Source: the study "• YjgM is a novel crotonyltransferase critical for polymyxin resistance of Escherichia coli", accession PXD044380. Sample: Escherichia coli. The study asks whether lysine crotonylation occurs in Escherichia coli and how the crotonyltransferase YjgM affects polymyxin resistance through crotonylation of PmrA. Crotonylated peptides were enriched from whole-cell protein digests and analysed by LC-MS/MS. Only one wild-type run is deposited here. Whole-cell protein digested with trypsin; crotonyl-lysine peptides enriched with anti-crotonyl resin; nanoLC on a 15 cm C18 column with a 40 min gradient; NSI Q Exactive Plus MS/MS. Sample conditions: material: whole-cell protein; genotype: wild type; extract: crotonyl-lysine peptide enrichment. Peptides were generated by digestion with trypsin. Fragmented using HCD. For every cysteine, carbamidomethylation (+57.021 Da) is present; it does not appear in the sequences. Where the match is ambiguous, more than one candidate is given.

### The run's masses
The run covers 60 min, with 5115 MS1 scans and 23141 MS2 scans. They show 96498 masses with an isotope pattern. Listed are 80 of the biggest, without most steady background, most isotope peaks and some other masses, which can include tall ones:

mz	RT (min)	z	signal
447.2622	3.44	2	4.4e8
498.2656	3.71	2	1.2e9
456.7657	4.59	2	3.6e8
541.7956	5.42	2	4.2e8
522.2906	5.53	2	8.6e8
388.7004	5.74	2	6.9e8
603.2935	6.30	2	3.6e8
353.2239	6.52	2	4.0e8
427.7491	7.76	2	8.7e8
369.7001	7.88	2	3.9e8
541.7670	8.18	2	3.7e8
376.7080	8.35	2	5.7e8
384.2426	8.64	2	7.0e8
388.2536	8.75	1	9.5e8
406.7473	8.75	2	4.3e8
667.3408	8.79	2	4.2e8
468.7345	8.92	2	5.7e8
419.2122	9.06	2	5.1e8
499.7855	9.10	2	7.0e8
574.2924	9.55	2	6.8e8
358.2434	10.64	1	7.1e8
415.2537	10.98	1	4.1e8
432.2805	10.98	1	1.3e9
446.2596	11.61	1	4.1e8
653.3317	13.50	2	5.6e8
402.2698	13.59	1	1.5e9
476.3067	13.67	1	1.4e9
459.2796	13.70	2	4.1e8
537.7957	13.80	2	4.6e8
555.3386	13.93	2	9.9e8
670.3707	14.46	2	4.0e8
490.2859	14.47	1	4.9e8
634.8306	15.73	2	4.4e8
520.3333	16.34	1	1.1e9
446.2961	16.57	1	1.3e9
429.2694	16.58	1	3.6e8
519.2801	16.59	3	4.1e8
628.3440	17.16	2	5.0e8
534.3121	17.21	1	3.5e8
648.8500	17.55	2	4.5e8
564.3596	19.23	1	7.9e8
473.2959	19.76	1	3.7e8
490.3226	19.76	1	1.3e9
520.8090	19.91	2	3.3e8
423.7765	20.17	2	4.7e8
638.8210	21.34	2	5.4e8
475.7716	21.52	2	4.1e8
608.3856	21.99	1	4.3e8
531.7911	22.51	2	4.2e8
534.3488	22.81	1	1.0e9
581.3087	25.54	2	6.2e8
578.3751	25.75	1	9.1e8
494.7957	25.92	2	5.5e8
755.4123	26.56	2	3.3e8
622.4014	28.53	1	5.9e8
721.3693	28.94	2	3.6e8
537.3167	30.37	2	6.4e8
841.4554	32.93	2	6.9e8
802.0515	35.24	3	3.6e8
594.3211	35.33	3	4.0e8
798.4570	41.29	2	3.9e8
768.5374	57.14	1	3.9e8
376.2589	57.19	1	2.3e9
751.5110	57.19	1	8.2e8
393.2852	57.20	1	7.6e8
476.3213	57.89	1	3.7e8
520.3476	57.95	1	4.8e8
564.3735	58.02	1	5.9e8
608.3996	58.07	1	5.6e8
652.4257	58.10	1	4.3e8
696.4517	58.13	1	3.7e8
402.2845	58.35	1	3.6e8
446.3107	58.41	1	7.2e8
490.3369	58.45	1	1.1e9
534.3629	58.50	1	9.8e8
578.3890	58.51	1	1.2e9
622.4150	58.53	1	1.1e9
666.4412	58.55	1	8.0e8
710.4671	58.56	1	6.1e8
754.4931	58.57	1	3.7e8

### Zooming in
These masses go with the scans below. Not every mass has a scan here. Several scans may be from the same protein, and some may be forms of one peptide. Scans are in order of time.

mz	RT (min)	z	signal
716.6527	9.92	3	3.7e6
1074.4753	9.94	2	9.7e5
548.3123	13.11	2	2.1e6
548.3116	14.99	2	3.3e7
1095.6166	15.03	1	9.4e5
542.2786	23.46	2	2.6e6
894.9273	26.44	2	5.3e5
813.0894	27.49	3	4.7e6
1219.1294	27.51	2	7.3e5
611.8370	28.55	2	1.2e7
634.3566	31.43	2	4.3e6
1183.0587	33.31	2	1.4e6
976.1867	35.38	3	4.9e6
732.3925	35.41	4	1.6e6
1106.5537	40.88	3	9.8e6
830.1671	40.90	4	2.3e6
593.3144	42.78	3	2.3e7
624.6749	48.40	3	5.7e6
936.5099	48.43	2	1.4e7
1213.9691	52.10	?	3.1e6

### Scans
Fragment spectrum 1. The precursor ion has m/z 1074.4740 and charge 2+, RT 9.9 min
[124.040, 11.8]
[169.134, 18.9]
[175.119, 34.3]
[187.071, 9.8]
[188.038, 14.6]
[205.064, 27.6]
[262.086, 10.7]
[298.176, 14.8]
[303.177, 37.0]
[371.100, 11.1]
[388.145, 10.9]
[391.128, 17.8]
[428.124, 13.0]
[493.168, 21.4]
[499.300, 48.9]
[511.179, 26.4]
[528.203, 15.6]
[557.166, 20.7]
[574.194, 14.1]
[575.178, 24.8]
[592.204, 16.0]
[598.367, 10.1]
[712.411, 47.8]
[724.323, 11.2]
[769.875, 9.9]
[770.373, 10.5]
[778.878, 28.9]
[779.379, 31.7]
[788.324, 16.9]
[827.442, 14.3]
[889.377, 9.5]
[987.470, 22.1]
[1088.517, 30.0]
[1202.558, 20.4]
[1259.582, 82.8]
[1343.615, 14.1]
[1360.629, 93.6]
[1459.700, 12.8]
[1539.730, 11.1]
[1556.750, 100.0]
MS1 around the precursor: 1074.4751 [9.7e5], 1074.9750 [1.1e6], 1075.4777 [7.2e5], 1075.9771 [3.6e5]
Shortlist:
#1 GM(+15.99)GESNPVTGNTCDNVK(+68.03)QR (99%)
From: Outer membrane protein A (ompA, P0A911)
Explained peaks: y1 = 175.12; int GE = 187.07; b2 = 205.06; b3 = 262.09; int PVT = 298.18; y2 = 303.18; int GESN = 388.15; b4 = 391.13; y3 = 499.30; b6-CH4SO = 528.20; b6-H2O = 574.19; b6-NH3 = 575.18; b6 = 592.20; y4 = 598.37; y5 = 712.41; b8-CH4SO = 724.32; y13-H2O++ = 769.88; y13-H2O++ isotope = 770.37; y13++ = 778.88; y13++ isotope = 779.38; b8 = 788.32; y6 = 827.44; b9 = 889.38; y7 = 987.47; y8 = 1088.52; y9 = 1202.56; y10 = 1259.58; y11 = 1360.63; y12 = 1459.70; y13-NH3 = 1539.73; y13 = 1556.75

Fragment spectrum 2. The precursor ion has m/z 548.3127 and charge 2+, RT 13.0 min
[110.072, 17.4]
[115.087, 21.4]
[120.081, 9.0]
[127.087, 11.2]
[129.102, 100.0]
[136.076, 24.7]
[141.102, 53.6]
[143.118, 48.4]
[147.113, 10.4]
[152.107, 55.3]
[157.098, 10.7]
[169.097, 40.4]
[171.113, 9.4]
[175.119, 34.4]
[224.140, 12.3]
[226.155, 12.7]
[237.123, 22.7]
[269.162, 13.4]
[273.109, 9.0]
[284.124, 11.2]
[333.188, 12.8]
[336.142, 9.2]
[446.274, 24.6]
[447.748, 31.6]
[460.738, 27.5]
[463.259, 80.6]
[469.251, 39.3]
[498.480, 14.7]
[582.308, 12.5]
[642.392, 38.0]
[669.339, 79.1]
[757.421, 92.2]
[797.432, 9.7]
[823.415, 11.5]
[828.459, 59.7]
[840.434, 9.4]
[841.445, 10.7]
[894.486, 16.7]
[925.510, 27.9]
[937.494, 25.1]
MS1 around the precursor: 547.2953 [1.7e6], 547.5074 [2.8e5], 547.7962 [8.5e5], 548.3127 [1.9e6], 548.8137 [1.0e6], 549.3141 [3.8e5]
Shortlist:
#1 GIPADK(+68.03)ISAR (99%)
From: Outer membrane protein A (ompA, P0A911)
Explained peaks: a2 = 143.12; b2 = 171.11; y1 = 175.12; int PAD = 284.12; y3 = 333.19; y4 = 446.27; y8++ = 463.26; y5 = 642.39; y6 = 757.42; y7 = 828.46; y8 = 925.51

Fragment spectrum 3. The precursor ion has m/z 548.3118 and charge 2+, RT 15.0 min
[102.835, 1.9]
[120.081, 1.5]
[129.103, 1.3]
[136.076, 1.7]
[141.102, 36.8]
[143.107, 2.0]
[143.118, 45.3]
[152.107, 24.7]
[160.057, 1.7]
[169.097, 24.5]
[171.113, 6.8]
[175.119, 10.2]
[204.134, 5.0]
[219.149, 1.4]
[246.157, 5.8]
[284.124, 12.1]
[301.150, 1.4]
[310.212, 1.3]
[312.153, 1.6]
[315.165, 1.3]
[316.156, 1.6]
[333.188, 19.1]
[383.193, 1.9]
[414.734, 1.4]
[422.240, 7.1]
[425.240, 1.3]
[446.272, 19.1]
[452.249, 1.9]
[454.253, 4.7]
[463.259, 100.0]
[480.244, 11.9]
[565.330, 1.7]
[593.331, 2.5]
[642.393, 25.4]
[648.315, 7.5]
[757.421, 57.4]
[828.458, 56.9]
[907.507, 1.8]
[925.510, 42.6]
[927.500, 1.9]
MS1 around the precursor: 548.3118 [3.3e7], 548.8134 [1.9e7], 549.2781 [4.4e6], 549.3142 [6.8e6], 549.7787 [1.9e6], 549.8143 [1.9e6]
Same precursor as scan 2, but 2 min later. Shared peaks include that scan's y1, y3, y4, y5, y6, y7, y8 and y8++.
Shortlist:
#1 GIPADK(+68.03)ISAR (99%)
From: Outer membrane protein A (ompA, P0A911)
Explained peaks: int PA-CO = 141.10; a2 = 143.12; int PA = 169.10; b2 = 171.11; y1 = 175.12; y2 = 246.16; int PAD = 284.12; int K(+68.03)I = 310.21; int DK(+68.03) = 312.15; y3 = 333.19; int ADK(+68.03) = 383.19; y7++ = 414.73; int DK(+68.03)I = 425.24; y4 = 446.27; b9-H2O++ = 452.25; y8-H2O++ = 454.25; y8++ = 463.26; int PADK(+68.03) = 480.24; int PADK(+68.03)I = 593.33; y5 = 642.39; y6 = 757.42; y7 = 828.46; y8-H2O = 907.51; y8 = 925.51

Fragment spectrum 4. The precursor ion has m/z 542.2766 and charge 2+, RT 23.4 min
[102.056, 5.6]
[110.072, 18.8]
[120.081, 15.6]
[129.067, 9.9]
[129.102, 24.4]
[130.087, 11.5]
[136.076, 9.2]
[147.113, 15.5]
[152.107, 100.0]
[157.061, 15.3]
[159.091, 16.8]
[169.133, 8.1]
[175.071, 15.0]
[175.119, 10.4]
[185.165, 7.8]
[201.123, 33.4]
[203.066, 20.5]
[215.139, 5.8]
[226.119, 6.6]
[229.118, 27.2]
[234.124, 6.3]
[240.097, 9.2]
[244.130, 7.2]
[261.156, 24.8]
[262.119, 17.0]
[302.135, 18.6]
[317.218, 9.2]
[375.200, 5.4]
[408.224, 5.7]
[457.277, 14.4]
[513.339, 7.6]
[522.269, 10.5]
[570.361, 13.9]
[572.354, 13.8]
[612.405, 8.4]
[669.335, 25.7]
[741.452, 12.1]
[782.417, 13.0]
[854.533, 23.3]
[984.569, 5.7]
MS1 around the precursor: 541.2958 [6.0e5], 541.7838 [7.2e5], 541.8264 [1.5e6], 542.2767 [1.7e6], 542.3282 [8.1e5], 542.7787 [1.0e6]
Shortlist:
#1 SDVLFNFNK (99%)
From: Outer membrane protein A (ompA, P0A911)
Explained peaks: immonium F = 120.08; y1-H2O = 129.10; y1-NH3 = 130.09; y1 = 147.11; a2 = 175.07; b2 = 203.07; y2-NH3 = 244.13; y2 = 261.16; b3 = 302.14; int LFN = 375.20; y3 = 408.22; y4 = 522.27; y5 = 669.34; y6 = 782.42

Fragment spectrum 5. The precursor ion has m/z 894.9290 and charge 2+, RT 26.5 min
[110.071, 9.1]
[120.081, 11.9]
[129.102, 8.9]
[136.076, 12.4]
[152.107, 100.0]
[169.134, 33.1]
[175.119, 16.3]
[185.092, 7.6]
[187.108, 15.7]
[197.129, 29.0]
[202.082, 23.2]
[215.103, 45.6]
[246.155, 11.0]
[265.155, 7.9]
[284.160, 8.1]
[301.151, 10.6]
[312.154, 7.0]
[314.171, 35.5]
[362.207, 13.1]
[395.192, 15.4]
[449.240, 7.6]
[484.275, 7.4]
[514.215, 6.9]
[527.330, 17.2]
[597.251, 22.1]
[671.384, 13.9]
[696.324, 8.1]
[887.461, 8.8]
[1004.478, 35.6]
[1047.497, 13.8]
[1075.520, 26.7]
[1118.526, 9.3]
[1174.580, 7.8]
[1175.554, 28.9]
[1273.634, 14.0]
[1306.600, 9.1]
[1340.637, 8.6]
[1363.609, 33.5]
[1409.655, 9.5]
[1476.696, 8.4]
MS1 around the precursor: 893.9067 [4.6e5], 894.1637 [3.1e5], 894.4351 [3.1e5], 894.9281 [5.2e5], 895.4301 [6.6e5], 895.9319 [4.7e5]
Shortlist:
#1 SNVYGK(+68.03)NHDTGVSPVF (40%)
#2 none of these (60%)
From: Outer membrane protein A (ompA, P0A911), if the peptide is right
Explained peaks: immonium H = 110.07; immonium F = 120.08; immonium Y = 136.08; b2 = 202.08; y2 = 265.16; b3 = 301.15; y3 = 362.21; y4 = 449.24; b12 = 1340.64; b13-H2O = 1409.66

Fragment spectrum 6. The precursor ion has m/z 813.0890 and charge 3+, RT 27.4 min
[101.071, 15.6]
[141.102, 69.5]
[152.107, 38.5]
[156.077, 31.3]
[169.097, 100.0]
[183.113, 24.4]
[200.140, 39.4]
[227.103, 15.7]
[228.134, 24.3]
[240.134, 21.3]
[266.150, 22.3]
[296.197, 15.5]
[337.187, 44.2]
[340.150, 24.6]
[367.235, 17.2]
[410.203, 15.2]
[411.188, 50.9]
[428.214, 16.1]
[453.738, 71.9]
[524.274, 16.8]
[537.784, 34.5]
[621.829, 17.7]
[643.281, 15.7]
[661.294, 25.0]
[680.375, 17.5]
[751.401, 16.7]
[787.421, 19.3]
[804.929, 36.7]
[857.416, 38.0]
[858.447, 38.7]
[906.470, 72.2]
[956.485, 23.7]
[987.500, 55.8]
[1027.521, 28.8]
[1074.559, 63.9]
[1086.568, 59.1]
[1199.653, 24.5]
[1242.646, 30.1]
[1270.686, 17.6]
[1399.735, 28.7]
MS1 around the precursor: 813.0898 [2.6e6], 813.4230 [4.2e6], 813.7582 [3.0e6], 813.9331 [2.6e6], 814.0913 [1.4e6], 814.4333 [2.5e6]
Shortlist:
#1 FGQGEAAPVVAPAPAPAPEVQTK(+68.03)H (40%)
#2 none of these (60%)
From: Outer membrane protein A (ompA, P0A911), if the peptide is right
Explained peaks: immonium Q = 101.07; y1 = 156.08; int AAP = 240.13; int PAP = 266.15; int PVV = 296.20; int APAP = 337.19; int APVV = 367.24; y7++ = 453.74; y9++ = 537.78; y11++ = 621.83; b7-H2O = 643.28; b7 = 661.29; y5 = 680.38; int PEVQTK(+68.03) = 751.40; b9 = 857.42; y7 = 906.47; b10 = 956.49; b11 = 1027.52; y9 = 1074.56; y11 = 1242.65

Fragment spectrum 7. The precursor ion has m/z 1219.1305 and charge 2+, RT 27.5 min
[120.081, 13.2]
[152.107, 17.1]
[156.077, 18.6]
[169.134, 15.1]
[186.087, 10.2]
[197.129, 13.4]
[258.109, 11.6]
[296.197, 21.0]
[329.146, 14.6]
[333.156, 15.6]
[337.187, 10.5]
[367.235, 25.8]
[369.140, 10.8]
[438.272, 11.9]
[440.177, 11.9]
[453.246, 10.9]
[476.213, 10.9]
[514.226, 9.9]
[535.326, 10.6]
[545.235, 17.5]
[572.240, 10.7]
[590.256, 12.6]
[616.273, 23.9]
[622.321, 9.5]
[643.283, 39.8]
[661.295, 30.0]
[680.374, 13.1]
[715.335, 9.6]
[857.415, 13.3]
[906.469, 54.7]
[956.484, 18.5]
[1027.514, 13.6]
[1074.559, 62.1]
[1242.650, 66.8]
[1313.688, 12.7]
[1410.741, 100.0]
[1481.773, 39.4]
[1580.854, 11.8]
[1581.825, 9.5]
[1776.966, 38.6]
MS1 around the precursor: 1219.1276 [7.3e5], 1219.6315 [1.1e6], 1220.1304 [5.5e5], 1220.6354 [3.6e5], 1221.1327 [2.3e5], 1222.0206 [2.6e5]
Shortlist:
#1 FGQGEAAPVVAPAPAPAPEVQTK(+68.03)H (90%)
From: Outer membrane protein A (ompA, P0A911)
Explained peaks: immonium F = 120.08; y1 = 156.08; int PV-CO = 169.13; int GQ = 186.09; int PV = 197.13; int GEA = 258.11; int PVV = 296.20; int GEAA = 329.15; b3 = 333.16; int APAP = 337.19; int APVV = 367.24; y3 = 453.25; int PVVAPA = 535.33; b6 = 590.26; int PAPEVQ = 622.32; b7-H2O = 643.28; b7 = 661.30; y5 = 680.37; b9 = 857.42; y7 = 906.47; b10 = 956.48; b11 = 1027.51; y9 = 1074.56; y11 = 1242.65; y12 = 1313.69; y13 = 1410.74; y14 = 1481.77; y15 = 1580.85; y17 = 1776.97

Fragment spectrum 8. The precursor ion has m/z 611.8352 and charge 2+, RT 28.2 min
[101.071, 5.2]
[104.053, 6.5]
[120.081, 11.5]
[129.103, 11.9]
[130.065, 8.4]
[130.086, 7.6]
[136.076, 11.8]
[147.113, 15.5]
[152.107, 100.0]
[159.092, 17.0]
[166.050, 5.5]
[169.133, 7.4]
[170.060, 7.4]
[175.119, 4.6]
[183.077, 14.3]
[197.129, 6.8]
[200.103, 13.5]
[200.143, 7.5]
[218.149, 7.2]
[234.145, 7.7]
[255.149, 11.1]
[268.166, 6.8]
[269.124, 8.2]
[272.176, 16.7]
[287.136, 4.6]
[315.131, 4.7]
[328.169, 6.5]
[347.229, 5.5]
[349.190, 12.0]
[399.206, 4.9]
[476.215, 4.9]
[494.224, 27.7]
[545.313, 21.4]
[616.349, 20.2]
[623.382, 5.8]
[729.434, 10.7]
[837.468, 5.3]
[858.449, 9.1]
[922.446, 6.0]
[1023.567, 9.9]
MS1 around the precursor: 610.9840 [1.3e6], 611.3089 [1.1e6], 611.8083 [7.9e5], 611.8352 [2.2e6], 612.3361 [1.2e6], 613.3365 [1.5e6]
Shortlist:
#1 AQSVVDYLISK (99%)
From: Outer membrane protein A (ompA, P0A911)
Explained peaks: immonium Q = 101.07; y1-H2O = 129.10; y1-NH3 = 130.09; immonium Y = 136.08; y1 = 147.11; b2-NH3 = 183.08; b2 = 200.10; y2 = 234.15; b3-H2O = 269.12; b3 = 287.14; y3 = 347.23; y5 = 623.38; y7 = 837.47; y9 = 1023.57

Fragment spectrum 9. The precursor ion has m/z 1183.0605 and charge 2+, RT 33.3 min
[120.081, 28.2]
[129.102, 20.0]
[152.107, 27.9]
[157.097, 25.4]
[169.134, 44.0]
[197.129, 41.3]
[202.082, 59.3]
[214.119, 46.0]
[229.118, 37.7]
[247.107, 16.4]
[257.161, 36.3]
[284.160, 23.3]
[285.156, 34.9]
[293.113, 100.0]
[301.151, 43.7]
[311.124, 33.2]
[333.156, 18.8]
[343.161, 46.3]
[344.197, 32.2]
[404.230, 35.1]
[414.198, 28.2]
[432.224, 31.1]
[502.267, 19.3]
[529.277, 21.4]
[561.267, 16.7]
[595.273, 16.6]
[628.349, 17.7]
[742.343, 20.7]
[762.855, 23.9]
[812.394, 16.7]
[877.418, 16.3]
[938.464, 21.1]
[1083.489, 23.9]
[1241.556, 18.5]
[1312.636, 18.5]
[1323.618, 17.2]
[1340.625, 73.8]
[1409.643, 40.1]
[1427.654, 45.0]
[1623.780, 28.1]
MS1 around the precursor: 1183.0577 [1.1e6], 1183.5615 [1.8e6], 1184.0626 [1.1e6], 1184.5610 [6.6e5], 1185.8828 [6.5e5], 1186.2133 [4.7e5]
Shortlist:
#1 SNVYGK(+68.03)NHDTGVSPVFAGGVEY (40%)
#2 none of these (60%)
From: Outer membrane protein A (ompA, P0A911), if the peptide is right
Explained peaks: immonium F = 120.08; int GV-CO = 129.10; int GV = 157.10; int PV-CO = 169.13; int PV = 197.13; b2 = 202.08; int NV = 214.12; int VE = 229.12; int VSP = 284.16; int AGGV = 285.16; y2-H2O = 293.11; b3 = 301.15; y2 = 311.12; int FAGG = 333.16; int GGVE = 343.16; int PVF = 344.20; int PVFAGG = 529.28; y6 = 595.27; y7 = 742.34; b14++ = 762.86; b15++ = 812.39; b16-NH3++ = 877.42; y9 = 938.46; b9 = 1083.49; b11 = 1241.56; a12 = 1312.64; b12 = 1340.63; b13-H2O = 1409.64; b13 = 1427.65; b15 = 1623.78

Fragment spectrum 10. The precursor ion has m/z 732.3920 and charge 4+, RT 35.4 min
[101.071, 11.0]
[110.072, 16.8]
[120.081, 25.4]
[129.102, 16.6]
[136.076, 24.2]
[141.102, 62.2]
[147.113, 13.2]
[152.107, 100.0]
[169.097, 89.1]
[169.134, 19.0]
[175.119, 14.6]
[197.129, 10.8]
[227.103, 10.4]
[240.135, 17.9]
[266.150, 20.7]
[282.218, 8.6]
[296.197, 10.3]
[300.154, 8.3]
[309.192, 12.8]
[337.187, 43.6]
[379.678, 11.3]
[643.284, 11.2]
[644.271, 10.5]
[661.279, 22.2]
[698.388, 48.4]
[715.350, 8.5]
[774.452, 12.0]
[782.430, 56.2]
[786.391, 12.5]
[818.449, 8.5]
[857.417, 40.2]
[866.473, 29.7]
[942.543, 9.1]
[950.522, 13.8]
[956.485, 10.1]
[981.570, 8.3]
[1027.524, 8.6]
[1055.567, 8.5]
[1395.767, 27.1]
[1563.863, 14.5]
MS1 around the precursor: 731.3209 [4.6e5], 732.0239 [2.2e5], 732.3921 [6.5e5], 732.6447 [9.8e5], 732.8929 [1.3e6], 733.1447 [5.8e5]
Relative to scan 7, the neutral mass is about 489.29 Da heavier. Shared peaks include that scan's b9, b10 and b11. Shifted by that mass: scan 7's y3 to 942.54 (y7 here), y7 to 1395.77 (y11 here), y9 to 1563.86 (y13 here).
Shortlist:
#1 FGQGEAAPVVAPAPAPAPEVQTK(+68.03)HFTLK (90%)
From: Outer membrane protein A (ompA, P0A911)
Explained peaks: immonium Q = 101.07; immonium H = 110.07; immonium F = 120.08; y1-H2O = 129.10; y1 = 147.11; int AAP = 240.14; int PAP = 266.15; int PVV = 296.20; int APAP = 337.19; b7-H2O = 643.28; b7-NH3 = 644.27; y11++ = 698.39; y13++ = 782.43; b9 = 857.42; y15++ = 866.47; y7 = 942.54; y17++ = 950.52; b10 = 956.49; b11 = 1027.52; y11 = 1395.77; y13 = 1563.86

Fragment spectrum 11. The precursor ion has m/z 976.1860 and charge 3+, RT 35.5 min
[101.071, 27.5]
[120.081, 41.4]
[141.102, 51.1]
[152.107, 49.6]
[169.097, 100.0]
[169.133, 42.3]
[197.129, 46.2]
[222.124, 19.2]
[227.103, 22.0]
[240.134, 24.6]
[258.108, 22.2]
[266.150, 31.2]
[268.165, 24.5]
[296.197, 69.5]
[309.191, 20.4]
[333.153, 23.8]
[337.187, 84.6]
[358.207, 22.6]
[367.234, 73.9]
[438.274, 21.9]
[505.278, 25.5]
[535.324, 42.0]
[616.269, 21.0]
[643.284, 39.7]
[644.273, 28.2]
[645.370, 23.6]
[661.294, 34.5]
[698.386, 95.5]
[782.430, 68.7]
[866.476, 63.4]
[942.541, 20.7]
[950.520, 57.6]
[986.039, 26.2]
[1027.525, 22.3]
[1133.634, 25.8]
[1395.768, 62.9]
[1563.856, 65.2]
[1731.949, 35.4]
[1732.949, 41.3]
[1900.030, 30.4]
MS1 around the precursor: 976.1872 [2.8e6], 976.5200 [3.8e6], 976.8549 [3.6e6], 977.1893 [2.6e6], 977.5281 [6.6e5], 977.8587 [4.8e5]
Same neutral mass as scan 10, at another charge and at about the same time. The peaks in common include scan 10's b11, y7, y11, y11++, y13, y13++, y15++ and y17++.
Shortlist:
#1 FGQGEAAPVVAPAPAPAPEVQTK(+68.03)HFTLK (90%)
From: Outer membrane protein A (ompA, P0A911)
Explained peaks: immonium Q = 101.07; immonium F = 120.08; int AP-CO = 141.10; int AP = 169.10; int PV-CO = 169.13; int PV = 197.13; int PE = 227.10; int AAP = 240.13; int GEA = 258.11; int PAP = 266.15; int APV = 268.17; int PVV = 296.20; b3 = 333.15; int APAP = 337.19; int APVV = 367.23; int PAPAPA = 505.28; int PVVAPA = 535.32; b7-H2O = 643.28; b7-NH3 = 644.27; y5 = 645.37; b7 = 661.29; y11++ = 698.39; y13++ = 782.43; y15++ = 866.48; y7 = 942.54; y17++ = 950.52; y18++ = 986.04; b11 = 1027.53; y21++ = 1133.63; y11 = 1395.77; y13 = 1563.86; y15 = 1731.95; y15 isotope = 1732.95; y17 = 1900.03

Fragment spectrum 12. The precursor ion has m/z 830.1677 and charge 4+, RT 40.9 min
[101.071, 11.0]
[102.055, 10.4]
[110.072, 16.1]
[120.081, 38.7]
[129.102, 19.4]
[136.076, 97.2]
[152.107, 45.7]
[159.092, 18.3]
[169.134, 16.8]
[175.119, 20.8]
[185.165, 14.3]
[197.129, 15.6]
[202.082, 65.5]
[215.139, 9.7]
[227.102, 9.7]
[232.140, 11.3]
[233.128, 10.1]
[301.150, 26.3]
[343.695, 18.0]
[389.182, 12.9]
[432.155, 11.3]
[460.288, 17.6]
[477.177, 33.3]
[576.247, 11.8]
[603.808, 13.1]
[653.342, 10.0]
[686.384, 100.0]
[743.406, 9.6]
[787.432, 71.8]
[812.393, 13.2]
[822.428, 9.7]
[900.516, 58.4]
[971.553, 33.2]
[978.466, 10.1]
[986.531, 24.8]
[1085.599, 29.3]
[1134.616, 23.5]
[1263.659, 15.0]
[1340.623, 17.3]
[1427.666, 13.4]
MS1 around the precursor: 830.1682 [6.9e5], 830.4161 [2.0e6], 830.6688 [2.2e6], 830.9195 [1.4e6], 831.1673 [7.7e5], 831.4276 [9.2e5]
Shortlist:
#1 SNVYGK(+68.03)NHDTGVSPVFAGGVEYAITPEIATR (90%)
From: Outer membrane protein A (ompA, P0A911)
Explained peaks: immonium E = 102.06; immonium H = 110.07; immonium F = 120.08; immonium Y = 136.08; int PV-CO = 169.13; y1 = 175.12; int PV = 197.13; b2 = 202.08; int IT = 215.14; int PE = 227.10; b3 = 301.15; y6++ = 343.70; y4 = 460.29; y6 = 686.38; y7 = 787.43; b15++ = 812.39; y8 = 900.52; y9 = 971.55; b19++ = 978.47; y10 = 1134.62; y11 = 1263.66; b12 = 1340.62; b13 = 1427.67

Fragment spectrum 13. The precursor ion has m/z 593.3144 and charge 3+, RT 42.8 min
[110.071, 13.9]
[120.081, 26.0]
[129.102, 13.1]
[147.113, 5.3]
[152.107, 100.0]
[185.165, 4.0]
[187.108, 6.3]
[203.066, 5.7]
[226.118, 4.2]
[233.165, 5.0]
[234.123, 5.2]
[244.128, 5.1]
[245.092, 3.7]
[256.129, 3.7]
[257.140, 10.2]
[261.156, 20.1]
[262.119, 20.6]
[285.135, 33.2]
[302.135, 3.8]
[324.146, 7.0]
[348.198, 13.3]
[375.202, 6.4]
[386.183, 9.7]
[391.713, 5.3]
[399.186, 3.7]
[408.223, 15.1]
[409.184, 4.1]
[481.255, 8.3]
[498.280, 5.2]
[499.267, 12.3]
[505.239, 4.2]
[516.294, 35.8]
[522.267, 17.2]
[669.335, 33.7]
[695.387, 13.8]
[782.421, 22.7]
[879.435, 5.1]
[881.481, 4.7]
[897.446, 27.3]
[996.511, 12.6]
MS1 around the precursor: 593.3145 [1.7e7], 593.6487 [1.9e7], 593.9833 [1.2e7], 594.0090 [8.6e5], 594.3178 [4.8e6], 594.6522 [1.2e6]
Relative to scan 4, this peptide measures about 694.38 Da heavier. Recurring here: that scan's y1, y2, y3, y4 and y5. Shifted by that mass: scan 4's b2 to 897.45 (b7 here), b3 to 996.51 (b8 here).
Shortlist:
#1 HFTLK(+68.03)SDVLFNFNK (99%)
From: Outer membrane protein A (ompA, P0A911)
Explained peaks: immonium H = 110.07; immonium F = 120.08; y1-H2O = 129.10; y1 = 147.11; int SD = 203.07; int FN-CO = 234.12; y2-NH3 = 244.13; a2 = 257.14; y2 = 261.16; int FN = 262.12; b2 = 285.14; int SDV = 302.14; b5++ = 348.20; int LFN = 375.20; b3 = 386.18; b6++ = 391.71; int K(+68.03)SD = 399.19; y3 = 408.22; int FNF = 409.18; b4-H2O = 481.26; b4 = 499.27; y4-NH3 = 505.24; y4 = 522.27; y5 = 669.34; b5 = 695.39; b6 = 782.42; b7-H2O = 879.44; y7 = 881.48; b7 = 897.45; b8 = 996.51

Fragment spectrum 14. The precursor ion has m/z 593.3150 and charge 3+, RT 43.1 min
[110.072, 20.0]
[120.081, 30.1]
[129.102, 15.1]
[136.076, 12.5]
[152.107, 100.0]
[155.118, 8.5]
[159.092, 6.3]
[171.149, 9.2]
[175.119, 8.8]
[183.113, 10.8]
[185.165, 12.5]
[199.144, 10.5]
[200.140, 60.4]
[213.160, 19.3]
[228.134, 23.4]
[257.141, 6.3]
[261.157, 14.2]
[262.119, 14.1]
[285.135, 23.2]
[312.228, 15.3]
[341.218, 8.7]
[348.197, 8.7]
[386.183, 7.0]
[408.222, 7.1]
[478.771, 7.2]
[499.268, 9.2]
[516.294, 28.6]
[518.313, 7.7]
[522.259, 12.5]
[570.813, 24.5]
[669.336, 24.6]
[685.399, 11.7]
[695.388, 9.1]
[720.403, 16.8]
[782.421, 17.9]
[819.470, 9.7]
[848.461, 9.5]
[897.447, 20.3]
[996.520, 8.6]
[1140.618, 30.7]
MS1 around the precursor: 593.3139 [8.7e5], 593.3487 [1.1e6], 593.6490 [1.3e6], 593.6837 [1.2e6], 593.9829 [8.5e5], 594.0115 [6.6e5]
Same precursor as scan 13 and at about the same time. Shared peaks include that scan's b5, b5++, b6, b7, b8, y2, y3 and y5.
Shortlist:
#1 HFTLK(+68.03)SDVLFNFNK (99%)
From: Outer membrane protein A (ompA, P0A911)
Explained peaks: immonium H = 110.07; immonium F = 120.08; y1-H2O = 129.10; a2 = 257.14; y2 = 261.16; b2 = 285.14; b5++ = 348.20; b3 = 386.18; y3 = 408.22; b4 = 499.27; y5 = 669.34; b5 = 695.39; b6 = 782.42; b7 = 897.45; b8 = 996.52
Probably mixed in: NILVVVPSHVFGEVLR, charge 3, m/z 593.35; its peaks: y1 = 175.12; b2 = 228.13; b3 = 341.22; y6 = 720.40; y7 = 819.47; y10 = 1140.62

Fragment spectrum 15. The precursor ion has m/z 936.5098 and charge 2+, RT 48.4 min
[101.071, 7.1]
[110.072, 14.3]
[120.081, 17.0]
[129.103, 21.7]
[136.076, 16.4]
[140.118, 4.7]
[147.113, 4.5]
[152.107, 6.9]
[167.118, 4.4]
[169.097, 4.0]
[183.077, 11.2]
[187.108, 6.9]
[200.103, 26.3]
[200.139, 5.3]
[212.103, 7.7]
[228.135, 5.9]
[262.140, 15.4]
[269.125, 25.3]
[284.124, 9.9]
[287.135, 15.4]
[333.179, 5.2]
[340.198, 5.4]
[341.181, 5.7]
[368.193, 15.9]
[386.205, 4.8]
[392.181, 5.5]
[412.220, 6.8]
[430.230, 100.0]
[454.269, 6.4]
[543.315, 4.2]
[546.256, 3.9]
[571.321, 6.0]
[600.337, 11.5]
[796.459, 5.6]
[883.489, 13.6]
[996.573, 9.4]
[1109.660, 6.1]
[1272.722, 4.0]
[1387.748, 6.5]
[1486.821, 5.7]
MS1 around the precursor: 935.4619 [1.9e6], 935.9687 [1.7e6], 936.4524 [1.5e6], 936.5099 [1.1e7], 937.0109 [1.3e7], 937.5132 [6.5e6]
Relative to scan 8, this peptide measures about 649.35 Da heavier. Recurring here: that scan's b2, b3 and y1. Shifted by that mass: that scan's y2 to 883.49 (y8 here), y3 to 996.57 (y9 here), y5 to 1272.72 (y11 here), y7 to 1486.82 (y13 here).
Shortlist:
#1 AQSVVDYLISK(+68.03)GIPADK (99%)
From: Outer membrane protein A (ompA, P0A911)
Explained peaks: immonium Q = 101.07; y1-H2O = 129.10; immonium Y = 136.08; y1 = 147.11; int PA = 169.10; b2-NH3 = 183.08; int SV = 187.11; b2 = 200.10; y2 = 262.14; b3-H2O = 269.13; int PAD = 284.12; b3 = 287.14; y3 = 333.18; int SK(+68.03)G = 341.18; b4-H2O = 368.19; b4 = 386.21; int DYL = 392.18; y4-H2O = 412.22; y4 = 430.23; int ISK(+68.03)G = 454.27; y5 = 543.32; y6 = 600.34; y7 = 796.46; y8 = 883.49; y9 = 996.57; y10 = 1109.66; y11 = 1272.72; y12 = 1387.75; y13 = 1486.82

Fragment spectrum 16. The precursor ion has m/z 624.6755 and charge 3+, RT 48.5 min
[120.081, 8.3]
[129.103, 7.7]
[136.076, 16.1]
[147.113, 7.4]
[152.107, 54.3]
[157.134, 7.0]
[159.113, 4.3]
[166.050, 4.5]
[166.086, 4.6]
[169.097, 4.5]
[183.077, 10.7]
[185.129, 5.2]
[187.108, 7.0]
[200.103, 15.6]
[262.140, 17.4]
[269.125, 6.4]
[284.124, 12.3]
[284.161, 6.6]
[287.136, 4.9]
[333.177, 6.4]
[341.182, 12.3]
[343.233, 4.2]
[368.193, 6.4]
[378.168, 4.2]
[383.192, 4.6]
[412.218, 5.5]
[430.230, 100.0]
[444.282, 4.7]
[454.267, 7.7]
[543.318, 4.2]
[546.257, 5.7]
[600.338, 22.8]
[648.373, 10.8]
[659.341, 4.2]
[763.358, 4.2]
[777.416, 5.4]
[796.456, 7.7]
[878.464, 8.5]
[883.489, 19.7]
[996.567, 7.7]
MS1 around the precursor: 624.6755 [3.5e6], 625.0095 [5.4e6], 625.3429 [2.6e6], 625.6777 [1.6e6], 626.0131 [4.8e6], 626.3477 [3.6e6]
Same neutral mass as scan 15, in a different charge state and at about the same time. The peaks in common include scan 15's y2, y3, y4, y5, y6, y7, y8 and y9.
Shortlist:
#1 AQSVVDYLISK(+68.03)GIPADK (99%)
From: Outer membrane protein A (ompA, P0A911)
Explained peaks: y1-H2O = 129.10; immonium Y = 136.08; y1 = 147.11; int SV-CO = 159.11; int PA = 169.10; b2-NH3 = 183.08; int SV = 187.11; b2 = 200.10; y2 = 262.14; b3-H2O = 269.13; int PAD = 284.12; int SK(+68.03) = 284.16; b3 = 287.14; y3 = 333.18; int SK(+68.03)G = 341.18; b4-H2O = 368.19; int VDY = 378.17; y4-H2O = 412.22; y4 = 430.23; int ISK(+68.03)G = 454.27; y5 = 543.32; y6 = 600.34; b7 = 763.36; y7 = 796.46; y8 = 883.49; y9 = 996.57

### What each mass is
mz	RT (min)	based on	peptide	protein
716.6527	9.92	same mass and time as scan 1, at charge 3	GM(+15.99)GESNPVTGNTCDNVK(+68.03)QR	ompA
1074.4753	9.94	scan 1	GM(+15.99)GESNPVTGNTCDNVK(+68.03)QR	ompA
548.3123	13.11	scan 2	GIPADK(+68.03)ISAR	ompA
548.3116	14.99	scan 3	GIPADK(+68.03)ISAR	ompA
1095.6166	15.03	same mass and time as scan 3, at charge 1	GIPADK(+68.03)ISAR	ompA
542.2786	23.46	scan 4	SDVLFNFNK	ompA
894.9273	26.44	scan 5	SNVYGK(+68.03)NHDTGVSPVF (only a guess)	ompA, if the peptide is right
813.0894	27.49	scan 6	FGQGEAAPVVAPAPAPAPEVQTK(+68.03)H (only a guess)	ompA, if the peptide is right
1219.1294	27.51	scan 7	FGQGEAAPVVAPAPAPAPEVQTK(+68.03)H	ompA
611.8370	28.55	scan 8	AQSVVDYLISK	ompA
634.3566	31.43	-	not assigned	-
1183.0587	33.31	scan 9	SNVYGK(+68.03)NHDTGVSPVFAGGVEY (only a guess)	ompA, if the peptide is right
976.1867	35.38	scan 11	FGQGEAAPVVAPAPAPAPEVQTK(+68.03)HFTLK	ompA
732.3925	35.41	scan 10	FGQGEAAPVVAPAPAPAPEVQTK(+68.03)HFTLK	ompA
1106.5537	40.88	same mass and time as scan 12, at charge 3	SNVYGK(+68.03)NHDTGVSPVFAGGVEYAITPEIATR	ompA
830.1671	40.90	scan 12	SNVYGK(+68.03)NHDTGVSPVFAGGVEYAITPEIATR	ompA
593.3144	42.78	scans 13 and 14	HFTLK(+68.03)SDVLFNFNK	ompA
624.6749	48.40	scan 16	AQSVVDYLISK(+68.03)GIPADK	ompA
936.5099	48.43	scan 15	AQSVVDYLISK(+68.03)GIPADK	ompA
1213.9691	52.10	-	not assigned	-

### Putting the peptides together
- Scans 1, 2, 3, 4, 7, 8, 10, 11, 12, 13, 14, 15 and 16: 9 peptides of Outer membrane protein A (ompA, P0A911). These scans cover residues 129-159, 191-227 and 278-317 of its 346 residues. Scans 5, 6 and 9 may belong here too.